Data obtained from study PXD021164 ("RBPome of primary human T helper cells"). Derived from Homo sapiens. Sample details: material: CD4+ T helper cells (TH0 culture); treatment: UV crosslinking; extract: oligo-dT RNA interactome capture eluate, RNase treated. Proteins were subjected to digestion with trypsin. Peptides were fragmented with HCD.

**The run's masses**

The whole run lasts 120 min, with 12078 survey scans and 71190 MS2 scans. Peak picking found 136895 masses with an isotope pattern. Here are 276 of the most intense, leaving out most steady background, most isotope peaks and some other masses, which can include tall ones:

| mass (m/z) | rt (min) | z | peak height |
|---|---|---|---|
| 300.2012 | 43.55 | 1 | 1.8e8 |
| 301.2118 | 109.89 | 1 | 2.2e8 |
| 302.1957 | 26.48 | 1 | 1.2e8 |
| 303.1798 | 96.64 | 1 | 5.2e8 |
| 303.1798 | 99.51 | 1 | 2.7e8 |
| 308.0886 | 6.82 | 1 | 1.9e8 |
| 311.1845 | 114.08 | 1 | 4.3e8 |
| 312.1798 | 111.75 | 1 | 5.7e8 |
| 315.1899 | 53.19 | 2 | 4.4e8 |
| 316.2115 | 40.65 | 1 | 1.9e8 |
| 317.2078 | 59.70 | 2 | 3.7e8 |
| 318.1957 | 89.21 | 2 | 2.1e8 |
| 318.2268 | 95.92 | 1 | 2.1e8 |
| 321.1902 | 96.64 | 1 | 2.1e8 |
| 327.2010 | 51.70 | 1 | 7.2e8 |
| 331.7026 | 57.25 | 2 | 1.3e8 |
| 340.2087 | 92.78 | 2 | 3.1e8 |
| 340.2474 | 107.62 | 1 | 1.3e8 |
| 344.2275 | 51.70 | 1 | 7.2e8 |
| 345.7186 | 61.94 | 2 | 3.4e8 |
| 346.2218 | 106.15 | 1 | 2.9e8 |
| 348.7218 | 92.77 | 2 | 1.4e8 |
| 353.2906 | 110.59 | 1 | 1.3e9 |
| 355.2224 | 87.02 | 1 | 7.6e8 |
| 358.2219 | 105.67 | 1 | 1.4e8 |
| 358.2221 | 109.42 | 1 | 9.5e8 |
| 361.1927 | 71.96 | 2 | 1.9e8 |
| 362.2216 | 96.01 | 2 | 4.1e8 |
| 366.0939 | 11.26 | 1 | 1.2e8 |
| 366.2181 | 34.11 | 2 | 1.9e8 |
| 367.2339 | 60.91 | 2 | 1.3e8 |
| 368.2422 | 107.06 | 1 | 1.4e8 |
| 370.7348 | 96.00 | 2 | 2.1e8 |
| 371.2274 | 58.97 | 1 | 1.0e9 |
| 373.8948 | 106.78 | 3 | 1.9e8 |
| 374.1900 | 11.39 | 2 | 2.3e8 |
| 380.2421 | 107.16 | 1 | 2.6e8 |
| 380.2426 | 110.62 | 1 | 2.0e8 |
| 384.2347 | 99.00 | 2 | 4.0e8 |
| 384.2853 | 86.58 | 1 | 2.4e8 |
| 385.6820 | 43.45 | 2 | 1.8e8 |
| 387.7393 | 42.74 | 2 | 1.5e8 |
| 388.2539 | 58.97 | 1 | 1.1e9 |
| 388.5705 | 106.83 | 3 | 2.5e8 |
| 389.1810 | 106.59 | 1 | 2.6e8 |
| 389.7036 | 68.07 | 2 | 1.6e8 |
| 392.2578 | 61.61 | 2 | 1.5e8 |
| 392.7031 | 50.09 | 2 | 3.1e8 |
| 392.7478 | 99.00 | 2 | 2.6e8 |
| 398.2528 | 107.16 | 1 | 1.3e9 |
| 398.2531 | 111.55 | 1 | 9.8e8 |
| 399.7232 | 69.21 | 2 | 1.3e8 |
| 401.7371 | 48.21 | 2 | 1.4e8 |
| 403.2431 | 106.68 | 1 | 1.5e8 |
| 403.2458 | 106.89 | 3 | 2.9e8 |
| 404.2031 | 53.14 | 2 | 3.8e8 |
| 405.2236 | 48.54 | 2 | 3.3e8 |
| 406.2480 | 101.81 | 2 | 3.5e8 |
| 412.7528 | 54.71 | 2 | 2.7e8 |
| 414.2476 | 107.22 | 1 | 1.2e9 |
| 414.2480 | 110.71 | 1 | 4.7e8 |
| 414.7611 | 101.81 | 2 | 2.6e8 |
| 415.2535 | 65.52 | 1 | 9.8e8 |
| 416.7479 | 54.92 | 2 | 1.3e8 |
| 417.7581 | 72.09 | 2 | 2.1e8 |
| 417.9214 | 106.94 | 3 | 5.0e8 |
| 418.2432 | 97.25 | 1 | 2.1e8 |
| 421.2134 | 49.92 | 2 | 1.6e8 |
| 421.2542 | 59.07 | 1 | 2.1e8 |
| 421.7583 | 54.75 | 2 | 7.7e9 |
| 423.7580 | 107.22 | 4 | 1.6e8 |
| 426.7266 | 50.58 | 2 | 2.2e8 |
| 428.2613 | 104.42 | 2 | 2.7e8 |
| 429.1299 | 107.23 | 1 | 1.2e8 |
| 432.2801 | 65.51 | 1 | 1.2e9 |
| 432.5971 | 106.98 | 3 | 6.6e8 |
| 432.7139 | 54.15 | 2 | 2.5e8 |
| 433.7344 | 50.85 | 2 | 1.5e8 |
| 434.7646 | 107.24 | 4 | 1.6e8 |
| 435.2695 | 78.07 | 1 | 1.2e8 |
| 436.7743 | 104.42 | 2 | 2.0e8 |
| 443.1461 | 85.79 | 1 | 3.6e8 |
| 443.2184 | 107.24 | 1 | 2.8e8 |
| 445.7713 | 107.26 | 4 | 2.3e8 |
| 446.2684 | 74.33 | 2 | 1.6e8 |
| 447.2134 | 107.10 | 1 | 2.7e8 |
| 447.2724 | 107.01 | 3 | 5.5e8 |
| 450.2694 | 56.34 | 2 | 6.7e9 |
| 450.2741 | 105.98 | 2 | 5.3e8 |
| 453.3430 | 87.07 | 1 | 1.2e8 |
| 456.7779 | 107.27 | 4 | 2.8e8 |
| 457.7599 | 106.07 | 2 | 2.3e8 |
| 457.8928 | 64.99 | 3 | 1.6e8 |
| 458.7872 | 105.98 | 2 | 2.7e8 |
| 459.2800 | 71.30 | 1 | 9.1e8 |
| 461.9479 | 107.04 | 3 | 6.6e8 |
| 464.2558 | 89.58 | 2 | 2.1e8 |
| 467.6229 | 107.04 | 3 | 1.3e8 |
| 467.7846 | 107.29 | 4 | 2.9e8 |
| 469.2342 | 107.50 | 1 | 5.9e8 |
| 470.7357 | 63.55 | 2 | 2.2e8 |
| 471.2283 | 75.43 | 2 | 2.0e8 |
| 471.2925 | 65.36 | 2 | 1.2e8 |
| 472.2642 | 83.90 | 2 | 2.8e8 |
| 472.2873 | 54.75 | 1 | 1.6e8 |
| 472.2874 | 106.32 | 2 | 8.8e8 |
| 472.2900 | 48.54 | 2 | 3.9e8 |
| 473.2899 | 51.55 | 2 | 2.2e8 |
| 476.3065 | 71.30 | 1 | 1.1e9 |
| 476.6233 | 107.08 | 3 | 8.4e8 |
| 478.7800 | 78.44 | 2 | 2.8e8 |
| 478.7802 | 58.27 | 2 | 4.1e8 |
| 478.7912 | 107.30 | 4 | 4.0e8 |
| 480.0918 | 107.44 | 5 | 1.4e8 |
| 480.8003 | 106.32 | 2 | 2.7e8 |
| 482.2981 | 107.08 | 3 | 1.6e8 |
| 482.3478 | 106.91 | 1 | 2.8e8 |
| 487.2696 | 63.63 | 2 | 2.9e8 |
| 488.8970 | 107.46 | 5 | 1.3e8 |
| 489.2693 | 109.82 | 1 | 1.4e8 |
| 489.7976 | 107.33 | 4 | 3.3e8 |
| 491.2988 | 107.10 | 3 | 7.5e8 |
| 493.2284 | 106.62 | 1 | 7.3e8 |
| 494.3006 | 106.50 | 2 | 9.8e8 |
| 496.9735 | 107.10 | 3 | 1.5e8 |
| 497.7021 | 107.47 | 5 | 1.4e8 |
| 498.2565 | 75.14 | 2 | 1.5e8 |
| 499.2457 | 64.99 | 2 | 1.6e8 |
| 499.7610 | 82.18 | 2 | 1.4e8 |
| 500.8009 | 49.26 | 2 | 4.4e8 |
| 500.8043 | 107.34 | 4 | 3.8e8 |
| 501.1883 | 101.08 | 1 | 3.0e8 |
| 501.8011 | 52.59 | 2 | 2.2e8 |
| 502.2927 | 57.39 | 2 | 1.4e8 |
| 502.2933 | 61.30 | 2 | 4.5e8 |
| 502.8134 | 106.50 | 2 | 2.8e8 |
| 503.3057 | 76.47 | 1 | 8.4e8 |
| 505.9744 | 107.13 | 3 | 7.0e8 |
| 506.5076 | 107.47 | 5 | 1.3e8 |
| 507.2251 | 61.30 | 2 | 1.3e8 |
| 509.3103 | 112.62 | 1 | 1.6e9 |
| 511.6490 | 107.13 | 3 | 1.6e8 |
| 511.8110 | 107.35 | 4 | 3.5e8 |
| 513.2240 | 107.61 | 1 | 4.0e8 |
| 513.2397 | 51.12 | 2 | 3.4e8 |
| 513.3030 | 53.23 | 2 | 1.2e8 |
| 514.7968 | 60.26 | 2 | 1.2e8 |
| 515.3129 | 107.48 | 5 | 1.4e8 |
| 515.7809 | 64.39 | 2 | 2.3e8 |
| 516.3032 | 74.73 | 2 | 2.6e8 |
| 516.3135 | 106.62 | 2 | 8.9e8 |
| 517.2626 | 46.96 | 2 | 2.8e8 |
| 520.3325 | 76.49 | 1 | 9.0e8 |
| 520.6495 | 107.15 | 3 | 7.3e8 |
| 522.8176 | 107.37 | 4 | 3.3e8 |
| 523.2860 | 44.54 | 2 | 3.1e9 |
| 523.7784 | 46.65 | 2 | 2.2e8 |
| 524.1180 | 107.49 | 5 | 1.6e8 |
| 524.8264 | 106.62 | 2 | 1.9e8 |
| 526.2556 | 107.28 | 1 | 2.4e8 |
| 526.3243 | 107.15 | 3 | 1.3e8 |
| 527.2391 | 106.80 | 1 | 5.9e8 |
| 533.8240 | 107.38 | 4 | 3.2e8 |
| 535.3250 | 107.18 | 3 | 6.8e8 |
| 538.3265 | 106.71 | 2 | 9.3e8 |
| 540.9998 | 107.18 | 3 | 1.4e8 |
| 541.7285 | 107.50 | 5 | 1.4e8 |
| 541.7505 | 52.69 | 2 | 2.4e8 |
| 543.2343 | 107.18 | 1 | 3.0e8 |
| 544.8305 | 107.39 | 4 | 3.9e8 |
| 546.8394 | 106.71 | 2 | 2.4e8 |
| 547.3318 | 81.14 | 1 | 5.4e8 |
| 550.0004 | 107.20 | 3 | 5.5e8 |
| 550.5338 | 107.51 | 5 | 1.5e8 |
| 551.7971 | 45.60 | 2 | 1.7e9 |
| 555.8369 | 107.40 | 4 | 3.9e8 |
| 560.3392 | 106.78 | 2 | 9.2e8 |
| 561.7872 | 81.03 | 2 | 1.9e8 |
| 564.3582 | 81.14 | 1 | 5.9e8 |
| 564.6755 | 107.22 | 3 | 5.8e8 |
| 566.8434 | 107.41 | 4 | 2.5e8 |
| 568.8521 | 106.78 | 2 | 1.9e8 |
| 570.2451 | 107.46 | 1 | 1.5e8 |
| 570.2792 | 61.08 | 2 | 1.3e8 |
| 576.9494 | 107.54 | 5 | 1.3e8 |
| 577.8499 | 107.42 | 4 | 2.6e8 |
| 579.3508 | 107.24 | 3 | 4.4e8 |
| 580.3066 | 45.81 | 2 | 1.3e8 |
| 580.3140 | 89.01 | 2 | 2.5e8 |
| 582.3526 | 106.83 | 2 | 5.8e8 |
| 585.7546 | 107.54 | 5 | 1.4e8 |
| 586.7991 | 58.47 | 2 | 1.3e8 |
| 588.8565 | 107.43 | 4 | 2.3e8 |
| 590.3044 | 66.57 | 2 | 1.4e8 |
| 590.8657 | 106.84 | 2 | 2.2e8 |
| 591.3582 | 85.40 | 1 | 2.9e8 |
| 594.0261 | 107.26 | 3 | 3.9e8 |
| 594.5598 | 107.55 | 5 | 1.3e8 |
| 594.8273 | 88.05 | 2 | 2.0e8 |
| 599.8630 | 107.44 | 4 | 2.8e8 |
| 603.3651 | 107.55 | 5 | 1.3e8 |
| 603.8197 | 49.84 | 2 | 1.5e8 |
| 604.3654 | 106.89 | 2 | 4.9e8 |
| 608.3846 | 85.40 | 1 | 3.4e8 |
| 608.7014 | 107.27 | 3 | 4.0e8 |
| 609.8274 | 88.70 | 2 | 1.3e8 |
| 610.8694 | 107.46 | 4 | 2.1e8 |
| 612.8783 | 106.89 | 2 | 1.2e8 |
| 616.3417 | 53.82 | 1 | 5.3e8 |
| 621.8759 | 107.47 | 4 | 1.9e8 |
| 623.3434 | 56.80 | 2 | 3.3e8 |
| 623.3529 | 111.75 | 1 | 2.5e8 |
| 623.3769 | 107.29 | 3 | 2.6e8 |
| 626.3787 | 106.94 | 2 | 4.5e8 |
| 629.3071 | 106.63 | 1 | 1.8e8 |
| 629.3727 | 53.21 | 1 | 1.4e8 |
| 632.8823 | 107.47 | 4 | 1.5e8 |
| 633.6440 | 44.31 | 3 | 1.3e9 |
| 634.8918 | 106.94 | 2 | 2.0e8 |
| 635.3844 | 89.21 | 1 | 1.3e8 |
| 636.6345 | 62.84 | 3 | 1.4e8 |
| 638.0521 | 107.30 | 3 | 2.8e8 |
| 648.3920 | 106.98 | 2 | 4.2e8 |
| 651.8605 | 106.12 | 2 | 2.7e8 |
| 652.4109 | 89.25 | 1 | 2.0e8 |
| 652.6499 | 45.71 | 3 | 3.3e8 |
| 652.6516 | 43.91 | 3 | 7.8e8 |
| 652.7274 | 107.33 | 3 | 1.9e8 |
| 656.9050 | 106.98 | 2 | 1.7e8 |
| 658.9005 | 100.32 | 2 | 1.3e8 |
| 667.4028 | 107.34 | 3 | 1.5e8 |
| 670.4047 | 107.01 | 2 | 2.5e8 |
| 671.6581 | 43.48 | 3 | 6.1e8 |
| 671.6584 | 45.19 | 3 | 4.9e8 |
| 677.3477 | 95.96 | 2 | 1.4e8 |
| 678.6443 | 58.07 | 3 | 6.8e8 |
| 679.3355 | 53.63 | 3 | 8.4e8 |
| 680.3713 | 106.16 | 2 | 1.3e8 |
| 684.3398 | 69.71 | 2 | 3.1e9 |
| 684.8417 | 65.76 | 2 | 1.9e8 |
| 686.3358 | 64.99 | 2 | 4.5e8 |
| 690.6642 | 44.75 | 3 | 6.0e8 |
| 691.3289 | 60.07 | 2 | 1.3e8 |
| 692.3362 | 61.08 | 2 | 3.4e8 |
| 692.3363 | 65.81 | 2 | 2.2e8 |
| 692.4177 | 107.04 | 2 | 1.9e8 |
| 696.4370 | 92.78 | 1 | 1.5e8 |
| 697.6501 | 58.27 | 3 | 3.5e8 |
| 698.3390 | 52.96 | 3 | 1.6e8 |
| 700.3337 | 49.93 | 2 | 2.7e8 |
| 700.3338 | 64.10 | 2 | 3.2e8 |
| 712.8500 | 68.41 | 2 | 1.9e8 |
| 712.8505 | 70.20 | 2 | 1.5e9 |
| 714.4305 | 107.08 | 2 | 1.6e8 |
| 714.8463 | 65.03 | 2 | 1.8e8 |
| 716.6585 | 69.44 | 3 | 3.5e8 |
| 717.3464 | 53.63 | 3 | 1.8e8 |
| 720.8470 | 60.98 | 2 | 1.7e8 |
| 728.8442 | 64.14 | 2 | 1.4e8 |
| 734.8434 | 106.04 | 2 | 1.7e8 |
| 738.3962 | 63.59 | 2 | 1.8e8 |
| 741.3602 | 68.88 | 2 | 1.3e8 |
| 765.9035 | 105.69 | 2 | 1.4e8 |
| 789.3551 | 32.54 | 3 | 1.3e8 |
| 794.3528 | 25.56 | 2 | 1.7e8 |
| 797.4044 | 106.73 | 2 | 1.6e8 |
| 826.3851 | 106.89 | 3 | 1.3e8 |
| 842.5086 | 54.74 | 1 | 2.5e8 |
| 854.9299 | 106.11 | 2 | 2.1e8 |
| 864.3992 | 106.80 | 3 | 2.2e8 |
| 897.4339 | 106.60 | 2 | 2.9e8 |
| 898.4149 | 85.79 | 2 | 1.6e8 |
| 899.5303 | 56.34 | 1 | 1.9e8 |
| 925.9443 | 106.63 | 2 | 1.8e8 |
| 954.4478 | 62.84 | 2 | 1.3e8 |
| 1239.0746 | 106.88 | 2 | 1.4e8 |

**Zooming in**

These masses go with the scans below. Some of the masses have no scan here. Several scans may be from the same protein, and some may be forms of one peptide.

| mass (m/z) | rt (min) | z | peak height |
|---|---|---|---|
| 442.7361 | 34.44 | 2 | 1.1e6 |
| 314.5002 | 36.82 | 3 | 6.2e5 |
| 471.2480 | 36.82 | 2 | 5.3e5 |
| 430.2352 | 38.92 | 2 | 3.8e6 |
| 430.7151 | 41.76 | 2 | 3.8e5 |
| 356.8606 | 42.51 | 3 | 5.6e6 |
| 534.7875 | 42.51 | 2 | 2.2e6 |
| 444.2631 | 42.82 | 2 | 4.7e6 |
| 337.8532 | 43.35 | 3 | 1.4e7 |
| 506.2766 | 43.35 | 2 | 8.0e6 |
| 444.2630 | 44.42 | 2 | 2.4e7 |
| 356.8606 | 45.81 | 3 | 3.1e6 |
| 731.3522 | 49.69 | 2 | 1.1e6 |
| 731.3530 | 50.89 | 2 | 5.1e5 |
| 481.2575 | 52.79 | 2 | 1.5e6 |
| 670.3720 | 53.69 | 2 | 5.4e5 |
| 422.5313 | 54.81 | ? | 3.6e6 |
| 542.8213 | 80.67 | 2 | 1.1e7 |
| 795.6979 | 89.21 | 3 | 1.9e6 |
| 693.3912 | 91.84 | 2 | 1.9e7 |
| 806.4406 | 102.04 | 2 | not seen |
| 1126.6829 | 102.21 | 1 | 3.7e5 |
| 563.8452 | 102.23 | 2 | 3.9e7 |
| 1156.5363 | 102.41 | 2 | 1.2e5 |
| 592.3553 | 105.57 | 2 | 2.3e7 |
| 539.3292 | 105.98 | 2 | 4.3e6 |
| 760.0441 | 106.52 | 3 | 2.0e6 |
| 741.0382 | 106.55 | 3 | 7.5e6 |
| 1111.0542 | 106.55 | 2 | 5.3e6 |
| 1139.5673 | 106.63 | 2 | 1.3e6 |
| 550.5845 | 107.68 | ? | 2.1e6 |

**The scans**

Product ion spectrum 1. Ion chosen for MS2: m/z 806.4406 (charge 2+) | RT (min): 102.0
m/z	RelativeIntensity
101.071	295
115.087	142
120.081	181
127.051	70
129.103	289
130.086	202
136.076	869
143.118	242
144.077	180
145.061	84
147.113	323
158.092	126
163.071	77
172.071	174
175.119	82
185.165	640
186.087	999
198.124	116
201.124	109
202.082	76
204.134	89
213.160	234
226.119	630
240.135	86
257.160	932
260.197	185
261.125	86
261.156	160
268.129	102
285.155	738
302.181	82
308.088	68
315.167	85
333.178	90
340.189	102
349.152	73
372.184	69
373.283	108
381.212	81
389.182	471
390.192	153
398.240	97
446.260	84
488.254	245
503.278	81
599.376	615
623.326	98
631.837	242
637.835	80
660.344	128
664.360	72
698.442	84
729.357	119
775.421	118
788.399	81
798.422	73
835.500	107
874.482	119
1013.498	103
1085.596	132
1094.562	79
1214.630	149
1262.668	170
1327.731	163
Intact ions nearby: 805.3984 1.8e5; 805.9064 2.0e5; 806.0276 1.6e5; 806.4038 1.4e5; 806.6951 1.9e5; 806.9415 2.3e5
What each peak is: 257.160 (a2), 136.076 (Y immonium), 285.155 (b2), 599.376 (y5), 147.113 (y1), 129.103 (y1-H2O), 130.086 (y1-NH3), 260.197 (y2), 144.077 (a1), 172.071 (b1), 1327.731 (y11), 1214.630 (y10), 1085.596 (y9), 373.283 (y3), 835.500 (y7), 1013.498 (b8), 340.189 (int. PEL), 268.129 (b2-NH3), 398.240 (b3), 698.442 (y6), 381.212 (b3-NH3), 664.360 (y11^2+)
Likeliest peptide: (cam)-NLLESYHVPELIK (fair)

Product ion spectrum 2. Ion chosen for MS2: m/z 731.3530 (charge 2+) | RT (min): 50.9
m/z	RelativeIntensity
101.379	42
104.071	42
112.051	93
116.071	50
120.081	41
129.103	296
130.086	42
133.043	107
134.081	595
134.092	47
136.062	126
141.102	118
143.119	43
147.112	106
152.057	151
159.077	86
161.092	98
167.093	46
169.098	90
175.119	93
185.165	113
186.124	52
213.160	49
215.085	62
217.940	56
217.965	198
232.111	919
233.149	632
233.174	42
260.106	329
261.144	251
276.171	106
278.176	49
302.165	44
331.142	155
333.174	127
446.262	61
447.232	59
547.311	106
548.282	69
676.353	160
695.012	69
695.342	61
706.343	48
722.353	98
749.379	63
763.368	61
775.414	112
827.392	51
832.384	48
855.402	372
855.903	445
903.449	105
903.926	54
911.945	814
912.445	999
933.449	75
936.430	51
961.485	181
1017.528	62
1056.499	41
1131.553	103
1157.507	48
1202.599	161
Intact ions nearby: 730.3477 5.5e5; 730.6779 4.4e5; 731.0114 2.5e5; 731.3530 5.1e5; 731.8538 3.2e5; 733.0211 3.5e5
What each peak is: 232.111 (a2), 260.106 (b2), 129.103 (y1-H2O), 1202.599 (y10), 676.353 (y5), 331.142 (b3), 333.174 (y2), 775.414 (y6), 133.043 (a1), 547.311 (y4), 147.112 (y1), 1131.553 (y9), 722.353 (p-H2O^2+), 1017.528 (y8), 446.262 (y3), 130.086 (y1-NH3)
Likeliest peptide: C(cam)VANNQVETLE(cam)K (good)

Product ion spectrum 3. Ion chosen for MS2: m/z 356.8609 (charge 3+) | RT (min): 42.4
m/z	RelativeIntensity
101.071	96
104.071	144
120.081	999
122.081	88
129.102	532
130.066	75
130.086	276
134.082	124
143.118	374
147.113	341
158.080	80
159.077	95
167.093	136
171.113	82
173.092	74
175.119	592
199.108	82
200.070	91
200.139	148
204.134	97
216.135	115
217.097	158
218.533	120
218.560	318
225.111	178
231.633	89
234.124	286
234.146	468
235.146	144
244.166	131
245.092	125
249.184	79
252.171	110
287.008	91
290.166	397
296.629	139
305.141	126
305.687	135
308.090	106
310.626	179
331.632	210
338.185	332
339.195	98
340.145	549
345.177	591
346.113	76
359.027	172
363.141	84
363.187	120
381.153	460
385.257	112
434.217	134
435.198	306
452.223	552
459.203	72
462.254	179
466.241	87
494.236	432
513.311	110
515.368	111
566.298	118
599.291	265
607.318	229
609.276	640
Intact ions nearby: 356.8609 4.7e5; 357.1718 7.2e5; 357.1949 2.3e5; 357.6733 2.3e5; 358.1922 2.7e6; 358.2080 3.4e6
What each peak is: 345.177 (y3-H2O), 129.102 (y1-H2O), 234.146 (y2), 381.153 (b3), 494.236 (b4), 147.113 (y1), 130.086 (y1-NH3), 607.318 (b5), 462.254 (y4), 363.187 (y3), 216.135 (y2-H2O), 159.077 (a2), 231.633 (y4^2+), 466.241 (a4), 363.141 (b3-H2O), 173.092 (y3-H2O^2+)
Likeliest peptide: DAH(cam)LLVESK (tentative); (cam)-DAHLLVESK (speculative); D(cam)AHLLVESK (speculative)

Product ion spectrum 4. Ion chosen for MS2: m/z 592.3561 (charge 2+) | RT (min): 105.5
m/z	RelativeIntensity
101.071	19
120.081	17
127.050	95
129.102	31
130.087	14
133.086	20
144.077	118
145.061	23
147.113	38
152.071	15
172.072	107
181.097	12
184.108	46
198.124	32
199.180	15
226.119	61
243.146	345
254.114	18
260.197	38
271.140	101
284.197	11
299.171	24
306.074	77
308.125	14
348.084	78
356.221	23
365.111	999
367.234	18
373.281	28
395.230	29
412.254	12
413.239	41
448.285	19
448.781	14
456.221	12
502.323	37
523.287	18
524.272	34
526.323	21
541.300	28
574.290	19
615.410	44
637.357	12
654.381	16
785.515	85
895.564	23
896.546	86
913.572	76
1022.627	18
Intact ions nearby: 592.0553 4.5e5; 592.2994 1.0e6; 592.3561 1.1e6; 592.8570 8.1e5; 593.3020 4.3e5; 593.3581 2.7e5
What each peak is: 243.146 (a2), 144.077 (a1), 172.072 (b1), 271.140 (b2), 896.546 (y8-NH3), 785.515 (y7), 913.572 (y8), 615.410 (y5), 413.239 (int. GIIE), 260.197 (y2), 147.113 (y1), 502.323 (y4), 129.102 (y1-H2O), 373.281 (y3), 299.171 (int. QGI), 356.221 (int. IIE), 895.564 (y8-H2O), 101.071 (Q immonium), 448.285 (y8-H2O^2+), 254.114 (b2-NH3), 448.781 (y8-NH3^2+), 130.087 (y1-NH3), 456.221 (b4), 412.254 (int. QGII), 284.197 (int. GII)
Likeliest peptide: (cam)-NVQGIIEILK (good)

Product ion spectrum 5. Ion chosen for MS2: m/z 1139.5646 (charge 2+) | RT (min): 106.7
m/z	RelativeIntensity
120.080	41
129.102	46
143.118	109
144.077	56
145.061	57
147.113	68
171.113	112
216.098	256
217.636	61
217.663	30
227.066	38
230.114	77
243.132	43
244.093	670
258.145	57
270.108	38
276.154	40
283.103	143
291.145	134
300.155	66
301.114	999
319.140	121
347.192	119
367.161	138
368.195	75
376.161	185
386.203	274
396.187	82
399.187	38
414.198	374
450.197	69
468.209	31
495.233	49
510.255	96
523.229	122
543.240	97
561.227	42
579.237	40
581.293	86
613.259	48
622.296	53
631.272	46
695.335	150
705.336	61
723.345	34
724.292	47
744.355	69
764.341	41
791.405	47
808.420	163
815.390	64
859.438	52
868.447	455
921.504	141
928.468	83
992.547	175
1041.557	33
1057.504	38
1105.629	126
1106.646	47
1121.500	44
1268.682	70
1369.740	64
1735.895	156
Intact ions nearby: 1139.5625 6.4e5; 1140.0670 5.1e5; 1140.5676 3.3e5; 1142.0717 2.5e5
What each peak is: 301.114 (b3), 244.093 (b2), 868.447 (y16^2+), 414.198 (b4), 386.203 (a4), 216.098 (a2), 992.547 (y9), 808.420 (y7), 1735.895 (y16), 695.335 (y6), 283.103 (b3-H2O), 921.504 (y8), 367.161 (int. PGPD), 1105.629 (y10), 347.192 (y3), 171.113 (int. GI), 143.118 (int. GI-CO), 543.240 (b5), 510.255 (y4), 581.293 (y5), 396.187 (b4-H2O), 1268.682 (y11), 147.113 (y1), 300.155 (int. GIE), 1369.740 (y12), 258.145 (y2-H2O), 145.061 (a1), 859.438 (y16-H2O^2+), 791.405 (y14^2+), 631.272 (int. PGPDTY), 129.102 (y1-H2O), 243.132 (int. IE), 276.154 (y2), 270.108 (int. GPD), 468.209 (int. PGPDT)
Likeliest peptide: (cam)-DAGIEPGPDTYLALLNAYAEK (tentative); D(cam)AGIEPGPDTYLALLNAYAEK (speculative)

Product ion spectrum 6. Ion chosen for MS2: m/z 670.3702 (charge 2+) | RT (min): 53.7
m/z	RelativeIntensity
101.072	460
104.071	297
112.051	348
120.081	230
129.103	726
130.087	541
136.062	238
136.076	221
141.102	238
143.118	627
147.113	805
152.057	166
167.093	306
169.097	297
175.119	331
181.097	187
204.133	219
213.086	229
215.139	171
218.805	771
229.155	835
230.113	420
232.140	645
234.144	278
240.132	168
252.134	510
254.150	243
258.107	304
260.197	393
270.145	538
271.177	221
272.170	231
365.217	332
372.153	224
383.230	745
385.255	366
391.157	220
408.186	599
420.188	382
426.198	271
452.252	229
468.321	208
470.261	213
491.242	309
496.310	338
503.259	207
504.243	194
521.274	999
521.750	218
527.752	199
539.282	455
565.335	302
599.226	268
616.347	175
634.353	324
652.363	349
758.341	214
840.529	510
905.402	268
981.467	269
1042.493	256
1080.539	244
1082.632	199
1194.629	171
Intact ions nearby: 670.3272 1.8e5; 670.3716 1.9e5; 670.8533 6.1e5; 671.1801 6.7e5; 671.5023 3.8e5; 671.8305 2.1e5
What each peak is: 147.113 (y1), 129.103 (y1-H2O), 130.087 (y1-NH3), 840.529 (y7), 101.072 (a1), 230.113 (a2), 260.197 (y2), 491.242 (b8^2+), 258.107 (b2), 981.467 (b8), 1080.539 (b9), 372.153 (b3), 1082.632 (y9), 1194.629 (y10-NH3)
Likeliest peptide: (cam)-AENQPIRDVLK (tentative); AE(cam)NQPIRDVLK (speculative)

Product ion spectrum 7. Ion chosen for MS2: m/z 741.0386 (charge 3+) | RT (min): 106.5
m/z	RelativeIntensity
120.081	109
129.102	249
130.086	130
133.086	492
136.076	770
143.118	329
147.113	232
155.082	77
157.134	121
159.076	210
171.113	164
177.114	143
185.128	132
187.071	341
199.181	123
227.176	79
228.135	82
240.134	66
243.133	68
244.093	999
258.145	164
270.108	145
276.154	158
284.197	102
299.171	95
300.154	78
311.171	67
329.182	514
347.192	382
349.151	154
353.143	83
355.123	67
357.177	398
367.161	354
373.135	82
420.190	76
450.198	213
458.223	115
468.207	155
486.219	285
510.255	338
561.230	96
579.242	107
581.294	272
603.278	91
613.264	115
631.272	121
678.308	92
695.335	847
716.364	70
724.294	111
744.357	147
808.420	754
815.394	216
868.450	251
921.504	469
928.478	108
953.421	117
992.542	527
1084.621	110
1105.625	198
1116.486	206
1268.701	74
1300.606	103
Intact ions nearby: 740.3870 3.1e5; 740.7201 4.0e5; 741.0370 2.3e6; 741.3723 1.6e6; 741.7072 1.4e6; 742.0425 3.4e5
What each peak is: 244.093 (b3), 695.335 (y6), 136.076 (Y immonium), 808.420 (y7), 992.542 (y9), 329.182 (y3-H2O), 921.504 (y8), 357.177 (b4), 347.192 (y3), 367.161 (int. PGPD), 187.071 (b2), 510.255 (y4), 143.118 (int. GI-CO), 486.219 (b5), 581.294 (y5), 868.450 (y16^2+), 129.102 (y1-H2O), 147.113 (y1), 159.076 (a2), 1116.486 (b11), 1105.625 (y10), 258.145 (y2-H2O), 171.113 (int. GI), 276.154 (y2), 468.207 (b5-H2O), 349.151 (int. NAY), 270.108 (int. GPD), 185.128 (int. LA), 130.086 (y1-NH3), 199.181 (int. LL-CO), 157.134 (int. LA-CO), 631.272 (int. PGPDTY), 953.421 (b10), 458.223 (a5), 1300.606 (b13), 299.171 (int. LNA), 678.308 (y6-NH3), 228.135 (int. LN), 227.176 (int. LL), 300.154 (int. GIE), 155.082 (int. PG), 420.190 (int. NAYA), 243.133 (int. IE)
Likeliest peptide: DAGIEPGPDTYLALLNAYAEK (firm)

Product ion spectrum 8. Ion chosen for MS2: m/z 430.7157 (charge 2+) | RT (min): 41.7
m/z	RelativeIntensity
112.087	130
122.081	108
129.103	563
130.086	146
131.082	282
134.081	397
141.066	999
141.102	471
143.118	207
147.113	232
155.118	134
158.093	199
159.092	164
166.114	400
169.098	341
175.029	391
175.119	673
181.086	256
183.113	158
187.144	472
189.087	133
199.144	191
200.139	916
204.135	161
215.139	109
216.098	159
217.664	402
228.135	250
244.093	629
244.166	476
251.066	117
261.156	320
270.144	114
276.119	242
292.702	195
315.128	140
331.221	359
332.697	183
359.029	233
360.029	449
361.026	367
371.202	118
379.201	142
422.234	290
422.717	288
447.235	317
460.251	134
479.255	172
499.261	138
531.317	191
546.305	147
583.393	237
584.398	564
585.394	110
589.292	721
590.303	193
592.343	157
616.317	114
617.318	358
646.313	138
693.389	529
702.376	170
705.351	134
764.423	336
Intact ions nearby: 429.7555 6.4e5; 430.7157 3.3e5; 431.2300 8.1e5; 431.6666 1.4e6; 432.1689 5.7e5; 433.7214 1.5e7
What each peak is: 244.093 (b2), 129.103 (y1-H2O), 261.156 (y2), 447.235 (y3), 147.113 (y1), 159.092 (W immonium), 216.098 (a2), 546.305 (y4), 130.086 (y1-NH3), 315.128 (b3)
Likeliest peptide: (cam)-ADAVWNK (speculative); AD(cam)AVWNK (speculative)

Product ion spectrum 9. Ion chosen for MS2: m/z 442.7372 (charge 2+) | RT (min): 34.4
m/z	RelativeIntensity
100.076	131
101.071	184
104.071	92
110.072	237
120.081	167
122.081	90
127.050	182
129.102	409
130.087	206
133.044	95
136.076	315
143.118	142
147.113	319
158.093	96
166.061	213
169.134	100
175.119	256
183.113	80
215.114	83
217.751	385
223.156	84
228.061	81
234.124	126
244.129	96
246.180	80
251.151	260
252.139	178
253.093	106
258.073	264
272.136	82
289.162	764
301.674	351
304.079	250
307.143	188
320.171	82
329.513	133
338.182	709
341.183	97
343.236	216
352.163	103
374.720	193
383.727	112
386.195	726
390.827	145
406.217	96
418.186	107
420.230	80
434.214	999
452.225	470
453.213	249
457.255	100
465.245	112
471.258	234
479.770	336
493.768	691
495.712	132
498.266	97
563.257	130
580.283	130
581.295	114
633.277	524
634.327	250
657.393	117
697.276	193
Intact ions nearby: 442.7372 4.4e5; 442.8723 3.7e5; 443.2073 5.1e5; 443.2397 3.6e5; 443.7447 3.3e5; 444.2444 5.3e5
What each peak is: 386.195 (y6^2+), 338.182 (a3), 129.102 (y1-H2O), 147.113 (y1), 251.151 (b2), 634.327 (y5), 110.072 (H immonium), 130.087 (y1-NH3), 307.143 (y2), 465.245 (b4), 352.163 (int. HDV), 133.044 (C(cam) immonium), 223.156 (a2), 420.230 (y3)
Likeliest peptide: IHDVLC(cam)K (good)

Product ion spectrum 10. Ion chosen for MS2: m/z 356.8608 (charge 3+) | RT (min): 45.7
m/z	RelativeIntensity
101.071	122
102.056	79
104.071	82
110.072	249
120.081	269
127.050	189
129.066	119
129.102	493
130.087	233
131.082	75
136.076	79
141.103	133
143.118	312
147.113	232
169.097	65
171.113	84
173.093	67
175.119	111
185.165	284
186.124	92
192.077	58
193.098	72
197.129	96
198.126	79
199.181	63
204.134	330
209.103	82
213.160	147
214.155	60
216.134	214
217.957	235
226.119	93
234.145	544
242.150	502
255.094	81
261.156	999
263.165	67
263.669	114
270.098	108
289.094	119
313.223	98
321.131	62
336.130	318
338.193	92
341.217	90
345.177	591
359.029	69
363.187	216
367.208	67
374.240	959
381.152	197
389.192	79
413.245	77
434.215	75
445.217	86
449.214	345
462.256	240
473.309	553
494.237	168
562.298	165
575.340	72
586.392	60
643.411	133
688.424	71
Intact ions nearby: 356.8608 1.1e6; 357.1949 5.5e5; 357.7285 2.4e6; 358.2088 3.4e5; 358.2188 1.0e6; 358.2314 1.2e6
What each peak is: 345.177 (y3-H2O), 234.145 (y2), 129.102 (y1-H2O), 110.072 (H immonium), 462.256 (y4), 130.087 (y1-NH3), 147.113 (y1), 363.187 (y3), 216.134 (y2-H2O), 381.152 (b3), 494.237 (b4), 102.056 (E immonium), 413.245 (y7^2+), 575.340 (y5), 688.424 (y6), 173.093 (y3-H2O^2+)
Likeliest peptide: (cam)-DAHLLVESK (tentative); D(cam)AHLLVESK (speculative); DAH(cam)LLVESK (speculative)

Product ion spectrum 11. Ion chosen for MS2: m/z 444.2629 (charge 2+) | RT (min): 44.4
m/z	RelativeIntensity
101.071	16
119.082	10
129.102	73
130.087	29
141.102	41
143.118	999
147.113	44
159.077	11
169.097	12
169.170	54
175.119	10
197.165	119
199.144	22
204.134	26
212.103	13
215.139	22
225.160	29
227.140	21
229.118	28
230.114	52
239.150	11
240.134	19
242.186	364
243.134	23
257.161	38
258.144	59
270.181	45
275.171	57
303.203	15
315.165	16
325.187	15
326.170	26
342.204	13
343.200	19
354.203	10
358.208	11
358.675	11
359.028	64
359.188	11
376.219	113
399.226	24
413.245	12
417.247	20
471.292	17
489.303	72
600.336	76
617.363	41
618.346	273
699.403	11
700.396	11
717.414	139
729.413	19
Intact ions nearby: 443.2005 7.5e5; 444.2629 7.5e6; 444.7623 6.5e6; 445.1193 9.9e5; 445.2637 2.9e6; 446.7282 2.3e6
What each peak is: 143.118 (a1), 242.186 (a2), 618.346 (y5), 717.414 (y6), 376.219 (y3), 600.336 (y5-H2O), 129.102 (y1-H2O), 489.303 (y4), 258.144 (y2-NH3), 275.171 (y2), 230.114 (int. TQ), 270.181 (b2), 147.113 (y1), 257.161 (y2-H2O), 130.087 (y1-NH3), 229.118 (int. VE), 399.226 (b3), 243.134 (int. EL), 215.139 (int. LT), 343.200 (int. LTQ), 471.292 (y4-H2O), 101.071 (Q immonium), 325.187 (int. LTQ-H2O), 342.204 (int. VEL), 212.103 (int. TQ-H2O), 358.208 (y3-H2O), 699.403 (y6-H2O)
Likeliest peptide: (cam)-LVELTQK (good)

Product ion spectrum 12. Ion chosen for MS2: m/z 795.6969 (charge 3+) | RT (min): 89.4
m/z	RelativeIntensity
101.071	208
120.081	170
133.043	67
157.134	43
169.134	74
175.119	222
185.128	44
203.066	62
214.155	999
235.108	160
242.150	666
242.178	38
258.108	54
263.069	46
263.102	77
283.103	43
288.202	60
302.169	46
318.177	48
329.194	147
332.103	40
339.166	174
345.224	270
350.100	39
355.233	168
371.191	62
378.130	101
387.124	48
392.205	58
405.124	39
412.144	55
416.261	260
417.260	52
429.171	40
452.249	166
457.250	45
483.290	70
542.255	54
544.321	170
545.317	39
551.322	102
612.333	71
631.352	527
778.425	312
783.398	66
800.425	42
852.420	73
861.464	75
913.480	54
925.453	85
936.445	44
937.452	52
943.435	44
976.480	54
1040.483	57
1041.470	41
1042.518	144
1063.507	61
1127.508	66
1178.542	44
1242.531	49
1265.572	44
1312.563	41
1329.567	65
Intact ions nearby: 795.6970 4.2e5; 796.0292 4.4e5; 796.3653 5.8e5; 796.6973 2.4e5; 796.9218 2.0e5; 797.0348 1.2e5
What each peak is: 214.155 (a2), 242.150 (b2), 631.352 (y6), 778.425 (y7), 345.224 (y3), 416.261 (y4), 175.119 (y1), 101.071 (a1), 544.321 (y5), 120.081 (F immonium), 355.233 (b3), 235.108 (int. FS), 925.453 (y8), 612.333 (b5), 483.290 (b4), 133.043 (C(cam) immonium), 1127.508 (y10), 783.398 (b7), 1329.567 (y12), 203.066 (int. SD), 371.191 (int. LQE), 288.202 (y2), 1040.483 (y9), 976.480 (y9-CH4SO), 258.108 (int. QE), 1242.531 (y11), 263.069 (int. DM(ox)), 1178.542 (y11-CH4SO), 943.435 (b8), 1265.572 (y12-CH4SO), 1312.563 (y12-NH3), 332.103 (int. NGC(cam)), 429.171 (int. QENG), 350.100 (int. SDM(ox)), 405.124 (int. SDSD)
Likeliest peptide: (cam)-AILQENGC(cam)LSDSDM(ox)FSQAGLR (fair)

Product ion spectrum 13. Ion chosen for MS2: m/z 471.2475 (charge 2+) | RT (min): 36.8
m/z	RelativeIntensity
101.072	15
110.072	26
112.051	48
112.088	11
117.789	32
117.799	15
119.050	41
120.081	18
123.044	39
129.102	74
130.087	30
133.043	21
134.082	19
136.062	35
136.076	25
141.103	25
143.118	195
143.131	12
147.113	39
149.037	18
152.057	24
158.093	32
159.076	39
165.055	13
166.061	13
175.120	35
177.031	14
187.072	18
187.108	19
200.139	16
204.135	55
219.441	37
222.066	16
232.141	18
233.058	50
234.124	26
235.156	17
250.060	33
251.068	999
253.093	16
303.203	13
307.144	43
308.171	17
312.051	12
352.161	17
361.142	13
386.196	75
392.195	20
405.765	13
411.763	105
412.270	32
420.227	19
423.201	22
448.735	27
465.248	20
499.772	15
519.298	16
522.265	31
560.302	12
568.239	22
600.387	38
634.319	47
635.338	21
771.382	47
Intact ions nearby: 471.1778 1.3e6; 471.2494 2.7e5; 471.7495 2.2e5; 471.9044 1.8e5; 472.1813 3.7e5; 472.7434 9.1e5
Against scan 9, this peptide measures about 57.02 Da heavier. Shared peaks include scan 9's y1, y2, y3, y5 and y6^2+. Shifted by that mass: that scan's b2 to 308.171, b4 to 522.265.
What each peak is: 143.118 (a1), 386.196 (y6^2+), 129.102 (y1-H2O), 771.382 (y6), 634.319 (y5), 307.144 (y2), 147.113 (y1), 522.265 (b4), 130.087 (y1-NH3), 110.072 (H immonium), 423.201 (b3), 133.043 (C(cam) immonium), 465.248 (int. HDVL), 420.227 (y3), 308.171 (b2), 352.161 (int. HDV), 519.298 (y4)
Likeliest peptide: (cam)-IHDVLC(cam)K (good)

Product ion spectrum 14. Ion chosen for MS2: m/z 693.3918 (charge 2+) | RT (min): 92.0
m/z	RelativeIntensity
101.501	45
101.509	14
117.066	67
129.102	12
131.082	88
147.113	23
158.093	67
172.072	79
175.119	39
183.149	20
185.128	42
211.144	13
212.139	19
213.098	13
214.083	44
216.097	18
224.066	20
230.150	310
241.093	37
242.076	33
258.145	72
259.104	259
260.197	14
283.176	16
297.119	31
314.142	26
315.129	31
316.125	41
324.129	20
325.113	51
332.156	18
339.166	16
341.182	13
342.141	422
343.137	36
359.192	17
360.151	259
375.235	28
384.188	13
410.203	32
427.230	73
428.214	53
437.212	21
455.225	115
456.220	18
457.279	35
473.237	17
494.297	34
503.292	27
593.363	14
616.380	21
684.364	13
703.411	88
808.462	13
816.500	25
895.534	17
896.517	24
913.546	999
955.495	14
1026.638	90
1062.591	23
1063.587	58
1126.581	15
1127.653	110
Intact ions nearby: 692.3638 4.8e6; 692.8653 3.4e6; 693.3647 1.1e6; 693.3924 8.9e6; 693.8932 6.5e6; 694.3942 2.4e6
What each peak is: 913.546 (y8), 342.141 (b3-H2O), 360.151 (b3), 259.104 (b2), 455.225 (b4-H2O), 1026.638 (y9), 703.411 (y6), 117.066 (a1), 158.093 (y1-NH3), 175.119 (y1), 241.093 (b2-H2O), 457.279 (y8^2+), 242.076 (b2-NH3), 375.235 (y3), 503.292 (y4), 816.500 (y7), 896.517 (y8-NH3), 616.380 (y5), 183.149 (int. LP-CO), 216.097 (int. NT), 332.156 (a3), 473.237 (b4), 895.534 (y8-H2O), 211.144 (int. LP)
Likeliest peptide: (cam)-SNTLPISLQSIR (fair)

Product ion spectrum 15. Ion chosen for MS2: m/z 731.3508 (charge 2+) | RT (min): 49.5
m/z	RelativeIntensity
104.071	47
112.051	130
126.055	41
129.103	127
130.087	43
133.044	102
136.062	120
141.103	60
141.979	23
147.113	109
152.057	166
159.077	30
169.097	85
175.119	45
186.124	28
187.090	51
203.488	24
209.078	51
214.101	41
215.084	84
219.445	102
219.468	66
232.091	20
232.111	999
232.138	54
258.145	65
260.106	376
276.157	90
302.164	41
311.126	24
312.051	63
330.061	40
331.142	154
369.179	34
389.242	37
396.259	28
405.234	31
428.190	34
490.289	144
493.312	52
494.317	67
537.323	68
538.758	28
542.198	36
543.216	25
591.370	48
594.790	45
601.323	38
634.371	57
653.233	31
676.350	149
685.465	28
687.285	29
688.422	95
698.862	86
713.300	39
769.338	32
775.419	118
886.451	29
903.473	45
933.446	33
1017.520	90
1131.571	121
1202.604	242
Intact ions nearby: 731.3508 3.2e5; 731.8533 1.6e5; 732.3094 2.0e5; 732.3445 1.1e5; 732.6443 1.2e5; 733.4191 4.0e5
The same precursor as scan 2. A modification may sit on another residue here, which would move the fragments between the two sites. Shared peaks include scan 2's b2, b3, y1, y5, y6, y8, y9 and y10.
What each peak is: 232.111 (a2), 260.106 (b2), 1202.604 (y10), 331.142 (b3), 676.350 (y5), 490.289 (y4), 129.103 (y1-H2O), 1131.571 (y9), 775.419 (y6), 147.113 (y1), 133.044 (a1), 276.157 (y2), 1017.520 (y8), 258.145 (y2-H2O), 903.473 (y7), 130.087 (y1-NH3), 389.242 (y3), 542.198 (b5-NH3), 428.190 (int. ANNQ), 769.338 (b7-NH3), 886.451 (y7-NH3), 687.285 (b6)
Likeliest peptide: C(cam)VANNQVE(cam)TLEK (good)

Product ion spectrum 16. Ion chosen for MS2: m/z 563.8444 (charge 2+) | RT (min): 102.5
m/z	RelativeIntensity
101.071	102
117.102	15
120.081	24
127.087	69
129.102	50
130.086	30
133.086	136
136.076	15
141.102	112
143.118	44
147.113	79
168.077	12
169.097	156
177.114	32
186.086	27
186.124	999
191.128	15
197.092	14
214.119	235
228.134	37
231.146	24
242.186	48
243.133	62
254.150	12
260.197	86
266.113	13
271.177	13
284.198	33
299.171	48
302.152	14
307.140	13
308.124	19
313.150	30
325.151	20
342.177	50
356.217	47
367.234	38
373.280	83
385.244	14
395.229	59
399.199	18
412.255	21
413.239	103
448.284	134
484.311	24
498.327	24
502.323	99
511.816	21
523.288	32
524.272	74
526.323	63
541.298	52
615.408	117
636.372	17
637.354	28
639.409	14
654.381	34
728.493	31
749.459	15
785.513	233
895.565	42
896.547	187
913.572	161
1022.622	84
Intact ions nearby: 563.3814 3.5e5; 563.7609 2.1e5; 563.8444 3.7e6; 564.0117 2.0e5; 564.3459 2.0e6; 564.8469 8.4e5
Relative to scan 4, the neutral mass is about 57.02 Da lighter. Recurring here: scan 4's y1, y2, y3, y4, y5, y7 and y8. Shifted by that mass: that scan's b2 to 214.119, b4 to 399.199.
What each peak is: 186.124 (a2), 214.119 (b2), 785.513 (y7), 896.547 (y8-NH3), 913.572 (y8), 448.284 (y8-H2O^2+), 615.408 (y5), 413.239 (int. GIIE), 101.071 (Q immonium), 502.323 (y4), 260.197 (y2), 373.280 (y3), 147.113 (y1), 243.133 (int. IE), 129.102 (y1-H2O), 342.177 (b3), 242.186 (y2-H2O), 299.171 (int. QGI), 356.217 (int. IIE), 895.565 (y8-H2O), 228.134 (int. VQ), 284.198 (int. GII), 728.493 (y6), 130.086 (y1-NH3), 186.086 (int. QG), 484.311 (y4-H2O), 412.255 (int. QGII), 325.151 (b3-NH3), 399.199 (b4), 197.092 (b2-NH3)
Likeliest peptide: NVQGIIEILK (firm)

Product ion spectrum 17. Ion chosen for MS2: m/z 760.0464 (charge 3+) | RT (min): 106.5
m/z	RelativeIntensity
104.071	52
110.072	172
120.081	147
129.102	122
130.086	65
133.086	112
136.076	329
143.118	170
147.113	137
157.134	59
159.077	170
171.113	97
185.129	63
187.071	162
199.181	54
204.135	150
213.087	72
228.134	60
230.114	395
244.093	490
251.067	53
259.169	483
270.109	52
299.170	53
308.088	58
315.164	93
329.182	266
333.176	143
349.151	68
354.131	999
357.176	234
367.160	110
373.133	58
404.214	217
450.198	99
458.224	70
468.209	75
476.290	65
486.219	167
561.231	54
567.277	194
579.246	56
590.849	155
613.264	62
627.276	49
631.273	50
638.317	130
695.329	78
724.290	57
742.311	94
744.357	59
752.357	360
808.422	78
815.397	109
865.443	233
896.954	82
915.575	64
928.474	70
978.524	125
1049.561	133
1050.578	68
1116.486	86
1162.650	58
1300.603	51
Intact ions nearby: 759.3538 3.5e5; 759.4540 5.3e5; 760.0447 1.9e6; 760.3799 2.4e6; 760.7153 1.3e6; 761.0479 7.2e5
Relative to scan 7, the neutral mass is about 57.02 Da heavier. The peaks in common include that scan's b2, b3, b4, b5, b11, b13 and y1. Shifted by that mass: scan 7's y2 to 333.176, y3 to 404.214, y4 to 567.277, y5 to 638.317, y6 to 752.357.
What each peak is: 244.093 (b3), 752.357 (y6), 136.076 (Y immonium), 329.182 (a4), 357.176 (b4), 865.443 (y7), 404.214 (y3), 567.277 (y4), 143.118 (int. GI-CO), 159.077 (a2), 486.219 (b5), 187.071 (b2), 333.176 (y2), 147.113 (y1), 1049.561 (y9), 638.317 (y5), 978.524 (y8), 129.102 (y1-H2O), 367.160 (int. PGPD), 171.113 (int. GI), 315.164 (y2-H2O), 1116.486 (b11), 896.954 (y16^2+), 468.209 (b5-H2O), 213.087 (int. PD), 458.224 (a5), 349.151 (int. NAY), 130.086 (y1-NH3), 185.129 (int. LA), 228.134 (int. LN), 157.134 (int. LA-CO), 1162.650 (y10), 299.170 (int. LNA), 270.109 (int. GPD), 1300.603 (b13), 631.273 (int. PGPDTY)
Likeliest peptide: DAGIEPGPDTYLALLNAYAE(cam)K (fair)

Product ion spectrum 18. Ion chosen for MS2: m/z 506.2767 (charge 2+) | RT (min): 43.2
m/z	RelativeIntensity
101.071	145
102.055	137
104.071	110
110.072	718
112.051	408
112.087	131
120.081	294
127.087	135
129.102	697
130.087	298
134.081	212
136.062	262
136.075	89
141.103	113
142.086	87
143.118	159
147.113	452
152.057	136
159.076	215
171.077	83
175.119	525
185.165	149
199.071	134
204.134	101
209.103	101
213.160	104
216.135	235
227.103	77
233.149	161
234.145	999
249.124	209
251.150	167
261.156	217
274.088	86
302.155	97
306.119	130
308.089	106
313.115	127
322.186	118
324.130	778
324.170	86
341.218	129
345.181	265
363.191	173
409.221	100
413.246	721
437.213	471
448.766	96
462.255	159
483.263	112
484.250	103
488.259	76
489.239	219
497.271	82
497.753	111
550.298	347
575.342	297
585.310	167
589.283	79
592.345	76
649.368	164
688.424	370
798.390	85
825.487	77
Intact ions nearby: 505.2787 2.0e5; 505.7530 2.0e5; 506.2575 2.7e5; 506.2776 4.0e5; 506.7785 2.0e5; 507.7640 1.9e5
What each peak is: 234.145 (y2), 324.130 (b3), 413.246 (y7^2+), 110.072 (H immonium), 129.102 (y1-H2O), 437.213 (b4), 147.113 (y1), 688.424 (y6), 550.298 (b5), 130.087 (y1-NH3), 575.342 (y5), 345.181 (y3-H2O), 216.135 (y2-H2O), 159.076 (a2), 363.191 (y3), 251.150 (int. HL), 649.368 (b6), 462.255 (y4), 185.165 (int. LV-CO), 102.055 (E immonium), 306.119 (b3-H2O), 322.186 (int. AHL), 213.160 (int. LV), 209.103 (int. AH), 409.221 (a4), 448.766 (y8^2+), 497.271 (p-H2O^2+), 825.487 (y7)
Likeliest peptide: DAHLLVESK (firm)

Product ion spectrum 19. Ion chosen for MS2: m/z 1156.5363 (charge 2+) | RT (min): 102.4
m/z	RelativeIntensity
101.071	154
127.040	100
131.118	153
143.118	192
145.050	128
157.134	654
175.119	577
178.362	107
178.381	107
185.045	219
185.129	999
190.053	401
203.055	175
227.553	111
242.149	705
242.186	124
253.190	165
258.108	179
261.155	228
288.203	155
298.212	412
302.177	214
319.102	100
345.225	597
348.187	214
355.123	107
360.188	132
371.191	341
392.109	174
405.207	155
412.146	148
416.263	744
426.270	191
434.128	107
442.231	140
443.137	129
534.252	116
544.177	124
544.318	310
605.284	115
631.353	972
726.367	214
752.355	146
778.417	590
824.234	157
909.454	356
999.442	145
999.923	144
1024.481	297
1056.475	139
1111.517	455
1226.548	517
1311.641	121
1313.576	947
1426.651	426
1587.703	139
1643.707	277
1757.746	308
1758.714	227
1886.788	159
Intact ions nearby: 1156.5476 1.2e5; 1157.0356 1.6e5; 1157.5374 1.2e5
What each peak is: 185.129 (b2), 631.353 (y6), 1313.576 (y12), 416.263 (y4), 242.149 (int. LQ), 157.134 (a2), 345.225 (y3), 778.417 (y7), 175.119 (y1), 1226.548 (y11), 1111.517 (y10), 1426.651 (y13), 298.212 (b3), 909.454 (y8), 371.191 (int. LQE), 544.318 (y5), 1757.746 (y16), 1024.481 (y9), 1643.707 (y15), 726.367 (b7), 426.270 (b4), 258.108 (int. QE), 1886.788 (y17), 288.203 (y2), 101.071 (Q immonium)
Likeliest peptide: AILQENGC(cam)LSDSDMFSQAGLR (firm)

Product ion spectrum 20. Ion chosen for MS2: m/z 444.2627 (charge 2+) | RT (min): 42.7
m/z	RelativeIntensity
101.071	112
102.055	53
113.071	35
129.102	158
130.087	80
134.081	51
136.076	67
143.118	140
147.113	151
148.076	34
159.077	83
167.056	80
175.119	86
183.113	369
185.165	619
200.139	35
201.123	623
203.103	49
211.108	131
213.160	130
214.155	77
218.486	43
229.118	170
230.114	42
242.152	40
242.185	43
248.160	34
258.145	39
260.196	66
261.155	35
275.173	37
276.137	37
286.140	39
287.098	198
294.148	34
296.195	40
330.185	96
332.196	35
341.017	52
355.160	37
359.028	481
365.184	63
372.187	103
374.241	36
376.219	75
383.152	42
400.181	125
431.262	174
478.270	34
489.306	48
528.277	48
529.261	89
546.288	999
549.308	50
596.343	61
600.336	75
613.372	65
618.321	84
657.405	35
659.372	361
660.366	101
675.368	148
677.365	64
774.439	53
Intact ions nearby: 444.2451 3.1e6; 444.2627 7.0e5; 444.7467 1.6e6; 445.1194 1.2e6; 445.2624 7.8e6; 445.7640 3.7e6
Same precursor as scan 11, but 2 min earlier. A modification may sit on another residue here, which would move the fragments between the two sites. Recurring here: scan 11's y1, y2, y3 and y4.
What each peak is: 185.165 (a2), 129.102 (y1-H2O), 147.113 (y1), 675.368 (y5), 213.160 (b2), 101.071 (Q immonium), 130.087 (y1-NH3), 376.219 (y3), 774.439 (y6), 489.306 (y4), 258.145 (y2-NH3), 275.173 (y2)
Likeliest peptide: LVE(cam)LTQK (fair)

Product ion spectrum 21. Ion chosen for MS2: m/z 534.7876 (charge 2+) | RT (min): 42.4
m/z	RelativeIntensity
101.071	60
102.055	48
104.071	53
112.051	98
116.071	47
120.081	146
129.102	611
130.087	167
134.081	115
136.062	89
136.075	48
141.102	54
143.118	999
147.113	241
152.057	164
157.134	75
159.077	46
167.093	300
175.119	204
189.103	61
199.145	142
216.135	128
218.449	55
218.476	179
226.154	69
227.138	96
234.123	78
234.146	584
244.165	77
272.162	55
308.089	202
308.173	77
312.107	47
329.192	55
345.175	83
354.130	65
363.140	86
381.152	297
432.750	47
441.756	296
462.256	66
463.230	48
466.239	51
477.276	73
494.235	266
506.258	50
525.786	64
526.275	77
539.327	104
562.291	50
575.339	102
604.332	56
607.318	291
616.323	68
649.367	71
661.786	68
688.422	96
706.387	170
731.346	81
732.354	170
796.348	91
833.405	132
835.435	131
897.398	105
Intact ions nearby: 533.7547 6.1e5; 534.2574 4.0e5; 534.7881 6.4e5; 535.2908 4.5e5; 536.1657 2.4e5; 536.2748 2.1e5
What each peak is: none made
Likeliest peptide: no confident match

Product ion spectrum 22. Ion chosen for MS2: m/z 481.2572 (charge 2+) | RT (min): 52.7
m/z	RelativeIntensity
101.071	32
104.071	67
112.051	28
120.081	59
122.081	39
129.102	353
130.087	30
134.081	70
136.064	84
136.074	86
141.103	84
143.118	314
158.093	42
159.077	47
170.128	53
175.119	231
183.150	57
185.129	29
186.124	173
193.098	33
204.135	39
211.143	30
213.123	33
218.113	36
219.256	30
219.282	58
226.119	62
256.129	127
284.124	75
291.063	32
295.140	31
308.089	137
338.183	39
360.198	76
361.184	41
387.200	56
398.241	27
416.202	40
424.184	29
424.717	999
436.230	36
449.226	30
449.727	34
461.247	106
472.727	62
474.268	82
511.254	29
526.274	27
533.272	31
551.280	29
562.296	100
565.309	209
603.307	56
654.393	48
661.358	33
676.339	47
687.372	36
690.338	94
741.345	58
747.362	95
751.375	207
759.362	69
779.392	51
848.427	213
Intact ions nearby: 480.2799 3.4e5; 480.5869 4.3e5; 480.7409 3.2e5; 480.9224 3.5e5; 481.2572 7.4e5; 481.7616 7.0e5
What each peak is: 424.717 (y6^2+), 175.119 (y1), 848.427 (y6), 565.309 (y4), 751.375 (y5), 136.074 (Y immonium), 183.150 (a2), 158.093 (y1-NH3), 416.202 (y6-NH3^2+), 338.183 (y2), 211.143 (b2), 511.254 (b4)
Likeliest peptide: IPE(cam)NIYR (good)

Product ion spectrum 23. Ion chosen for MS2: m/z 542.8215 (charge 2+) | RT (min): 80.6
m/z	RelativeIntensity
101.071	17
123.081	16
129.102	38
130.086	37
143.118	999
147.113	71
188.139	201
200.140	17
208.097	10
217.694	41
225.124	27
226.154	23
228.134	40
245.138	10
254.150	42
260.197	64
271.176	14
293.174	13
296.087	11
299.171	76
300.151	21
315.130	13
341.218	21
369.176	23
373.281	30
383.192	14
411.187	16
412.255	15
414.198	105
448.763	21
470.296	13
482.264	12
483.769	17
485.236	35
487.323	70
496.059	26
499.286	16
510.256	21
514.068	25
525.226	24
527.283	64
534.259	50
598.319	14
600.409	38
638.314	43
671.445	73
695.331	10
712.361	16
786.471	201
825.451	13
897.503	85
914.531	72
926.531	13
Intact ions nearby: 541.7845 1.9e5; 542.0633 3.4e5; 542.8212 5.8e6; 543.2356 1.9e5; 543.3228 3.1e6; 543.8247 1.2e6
What each peak is: 143.118 (a1), 786.471 (y7), 414.198 (b3), 897.503 (y8-NH3), 299.171 (b2), 671.445 (y6), 914.531 (y8), 147.113 (y1), 487.323 (y4), 260.197 (y2), 228.134 (int. IN), 129.102 (y1-H2O), 600.409 (y5), 130.086 (y1-NH3), 485.236 (b4), 373.281 (y3), 448.763 (y8-H2O^2+), 341.218 (int. INI), 200.140 (int. IN-CO), 101.071 (Q immonium), 712.361 (b6), 412.255 (int. AINI), 271.176 (a2), 598.319 (b5), 470.296 (y4-NH3), 315.130 (int. QDA), 825.451 (b7), 695.331 (b6-NH3)
Likeliest peptide: (cam)-LQDAINILK (good)

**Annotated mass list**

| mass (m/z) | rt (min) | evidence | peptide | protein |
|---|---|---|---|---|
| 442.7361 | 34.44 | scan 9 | IHDVLC(cam)K | LRPPRC |
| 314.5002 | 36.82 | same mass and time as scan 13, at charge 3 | (cam)-IHDVLC(cam)K | LRPPRC |
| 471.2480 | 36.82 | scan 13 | (cam)-IHDVLC(cam)K | LRPPRC |
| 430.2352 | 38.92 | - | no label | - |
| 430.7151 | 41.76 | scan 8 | (cam)-ADAVWNK (only a guess) | LRPPRC, if the peptide is right |
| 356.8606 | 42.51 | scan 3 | DAH(cam)LLVESK (only a guess) | LRPPRC, if the peptide is right |
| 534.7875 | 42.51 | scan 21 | no label | - |
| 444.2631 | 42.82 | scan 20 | LVE(cam)LTQK (uncertain) | LRPPRC (or a close relative), if the peptide is right |
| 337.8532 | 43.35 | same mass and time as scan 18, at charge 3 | DAHLLVESK | LRPPRC |
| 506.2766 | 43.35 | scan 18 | DAHLLVESK | LRPPRC |
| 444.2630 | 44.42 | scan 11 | (cam)-LVELTQK | LRPPRC (or a close relative) |
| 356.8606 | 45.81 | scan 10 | (cam)-DAHLLVESK (uncertain) | LRPPRC, if the peptide is right |
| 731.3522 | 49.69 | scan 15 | C(cam)VANNQVE(cam)TLEK | LRPPRC |
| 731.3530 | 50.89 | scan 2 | C(cam)VANNQVETLE(cam)K | LRPPRC |
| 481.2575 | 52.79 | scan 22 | IPE(cam)NIYR | LRPPRC |
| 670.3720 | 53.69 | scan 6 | (cam)-AENQPIRDVLK (uncertain) | LRPPRC, if the peptide is right |
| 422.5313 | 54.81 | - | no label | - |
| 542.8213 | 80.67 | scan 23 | (cam)-LQDAINILK | LRPPRC |
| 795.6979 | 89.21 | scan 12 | (cam)-AILQENGC(cam)LSDSDM(ox)FSQAGLR (uncertain) | LRPPRC, if the peptide is right |
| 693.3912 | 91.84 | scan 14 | (cam)-SNTLPISLQSIR (uncertain) | LRPPRC, if the peptide is right |
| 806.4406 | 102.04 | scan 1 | (cam)-NLLESYHVPELIK (uncertain) | LRPPRC, if the peptide is right |
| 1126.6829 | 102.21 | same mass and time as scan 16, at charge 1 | NVQGIIEILK | LRPPRC |
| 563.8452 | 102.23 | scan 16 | NVQGIIEILK | LRPPRC |
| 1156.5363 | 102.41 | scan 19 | AILQENGC(cam)LSDSDMFSQAGLR | LRPPRC |
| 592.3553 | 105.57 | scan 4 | (cam)-NVQGIIEILK | LRPPRC |
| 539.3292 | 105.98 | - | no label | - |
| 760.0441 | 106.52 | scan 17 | DAGIEPGPDTYLALLNAYAE(cam)K (uncertain) | LRPPRC, if the peptide is right |
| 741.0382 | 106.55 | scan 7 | DAGIEPGPDTYLALLNAYAEK | LRPPRC |
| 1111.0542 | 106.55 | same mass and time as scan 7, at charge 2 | DAGIEPGPDTYLALLNAYAEK | LRPPRC |
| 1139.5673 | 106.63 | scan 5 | (cam)-DAGIEPGPDTYLALLNAYAEK (uncertain) | LRPPRC, if the peptide is right |
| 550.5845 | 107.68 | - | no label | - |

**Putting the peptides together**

- Scans 2, 4, 7, 9, 11, 13, 15, 16, 18, 19, 22 and 23: 9 peptides of Leucine-rich PPR motif-containing protein, mitochondrial (LRPPRC, P42704). These scans cover residues 260-280, 454-463, 493-513, 618-624, 641-649, 764-772, 858-864 and 930-948 of its 1394 residues. 1 of the peptides could also come from a close relative. Scans 1, 3, 5, 6, 8, 10, 12, 14, 17 and 20 may belong here too.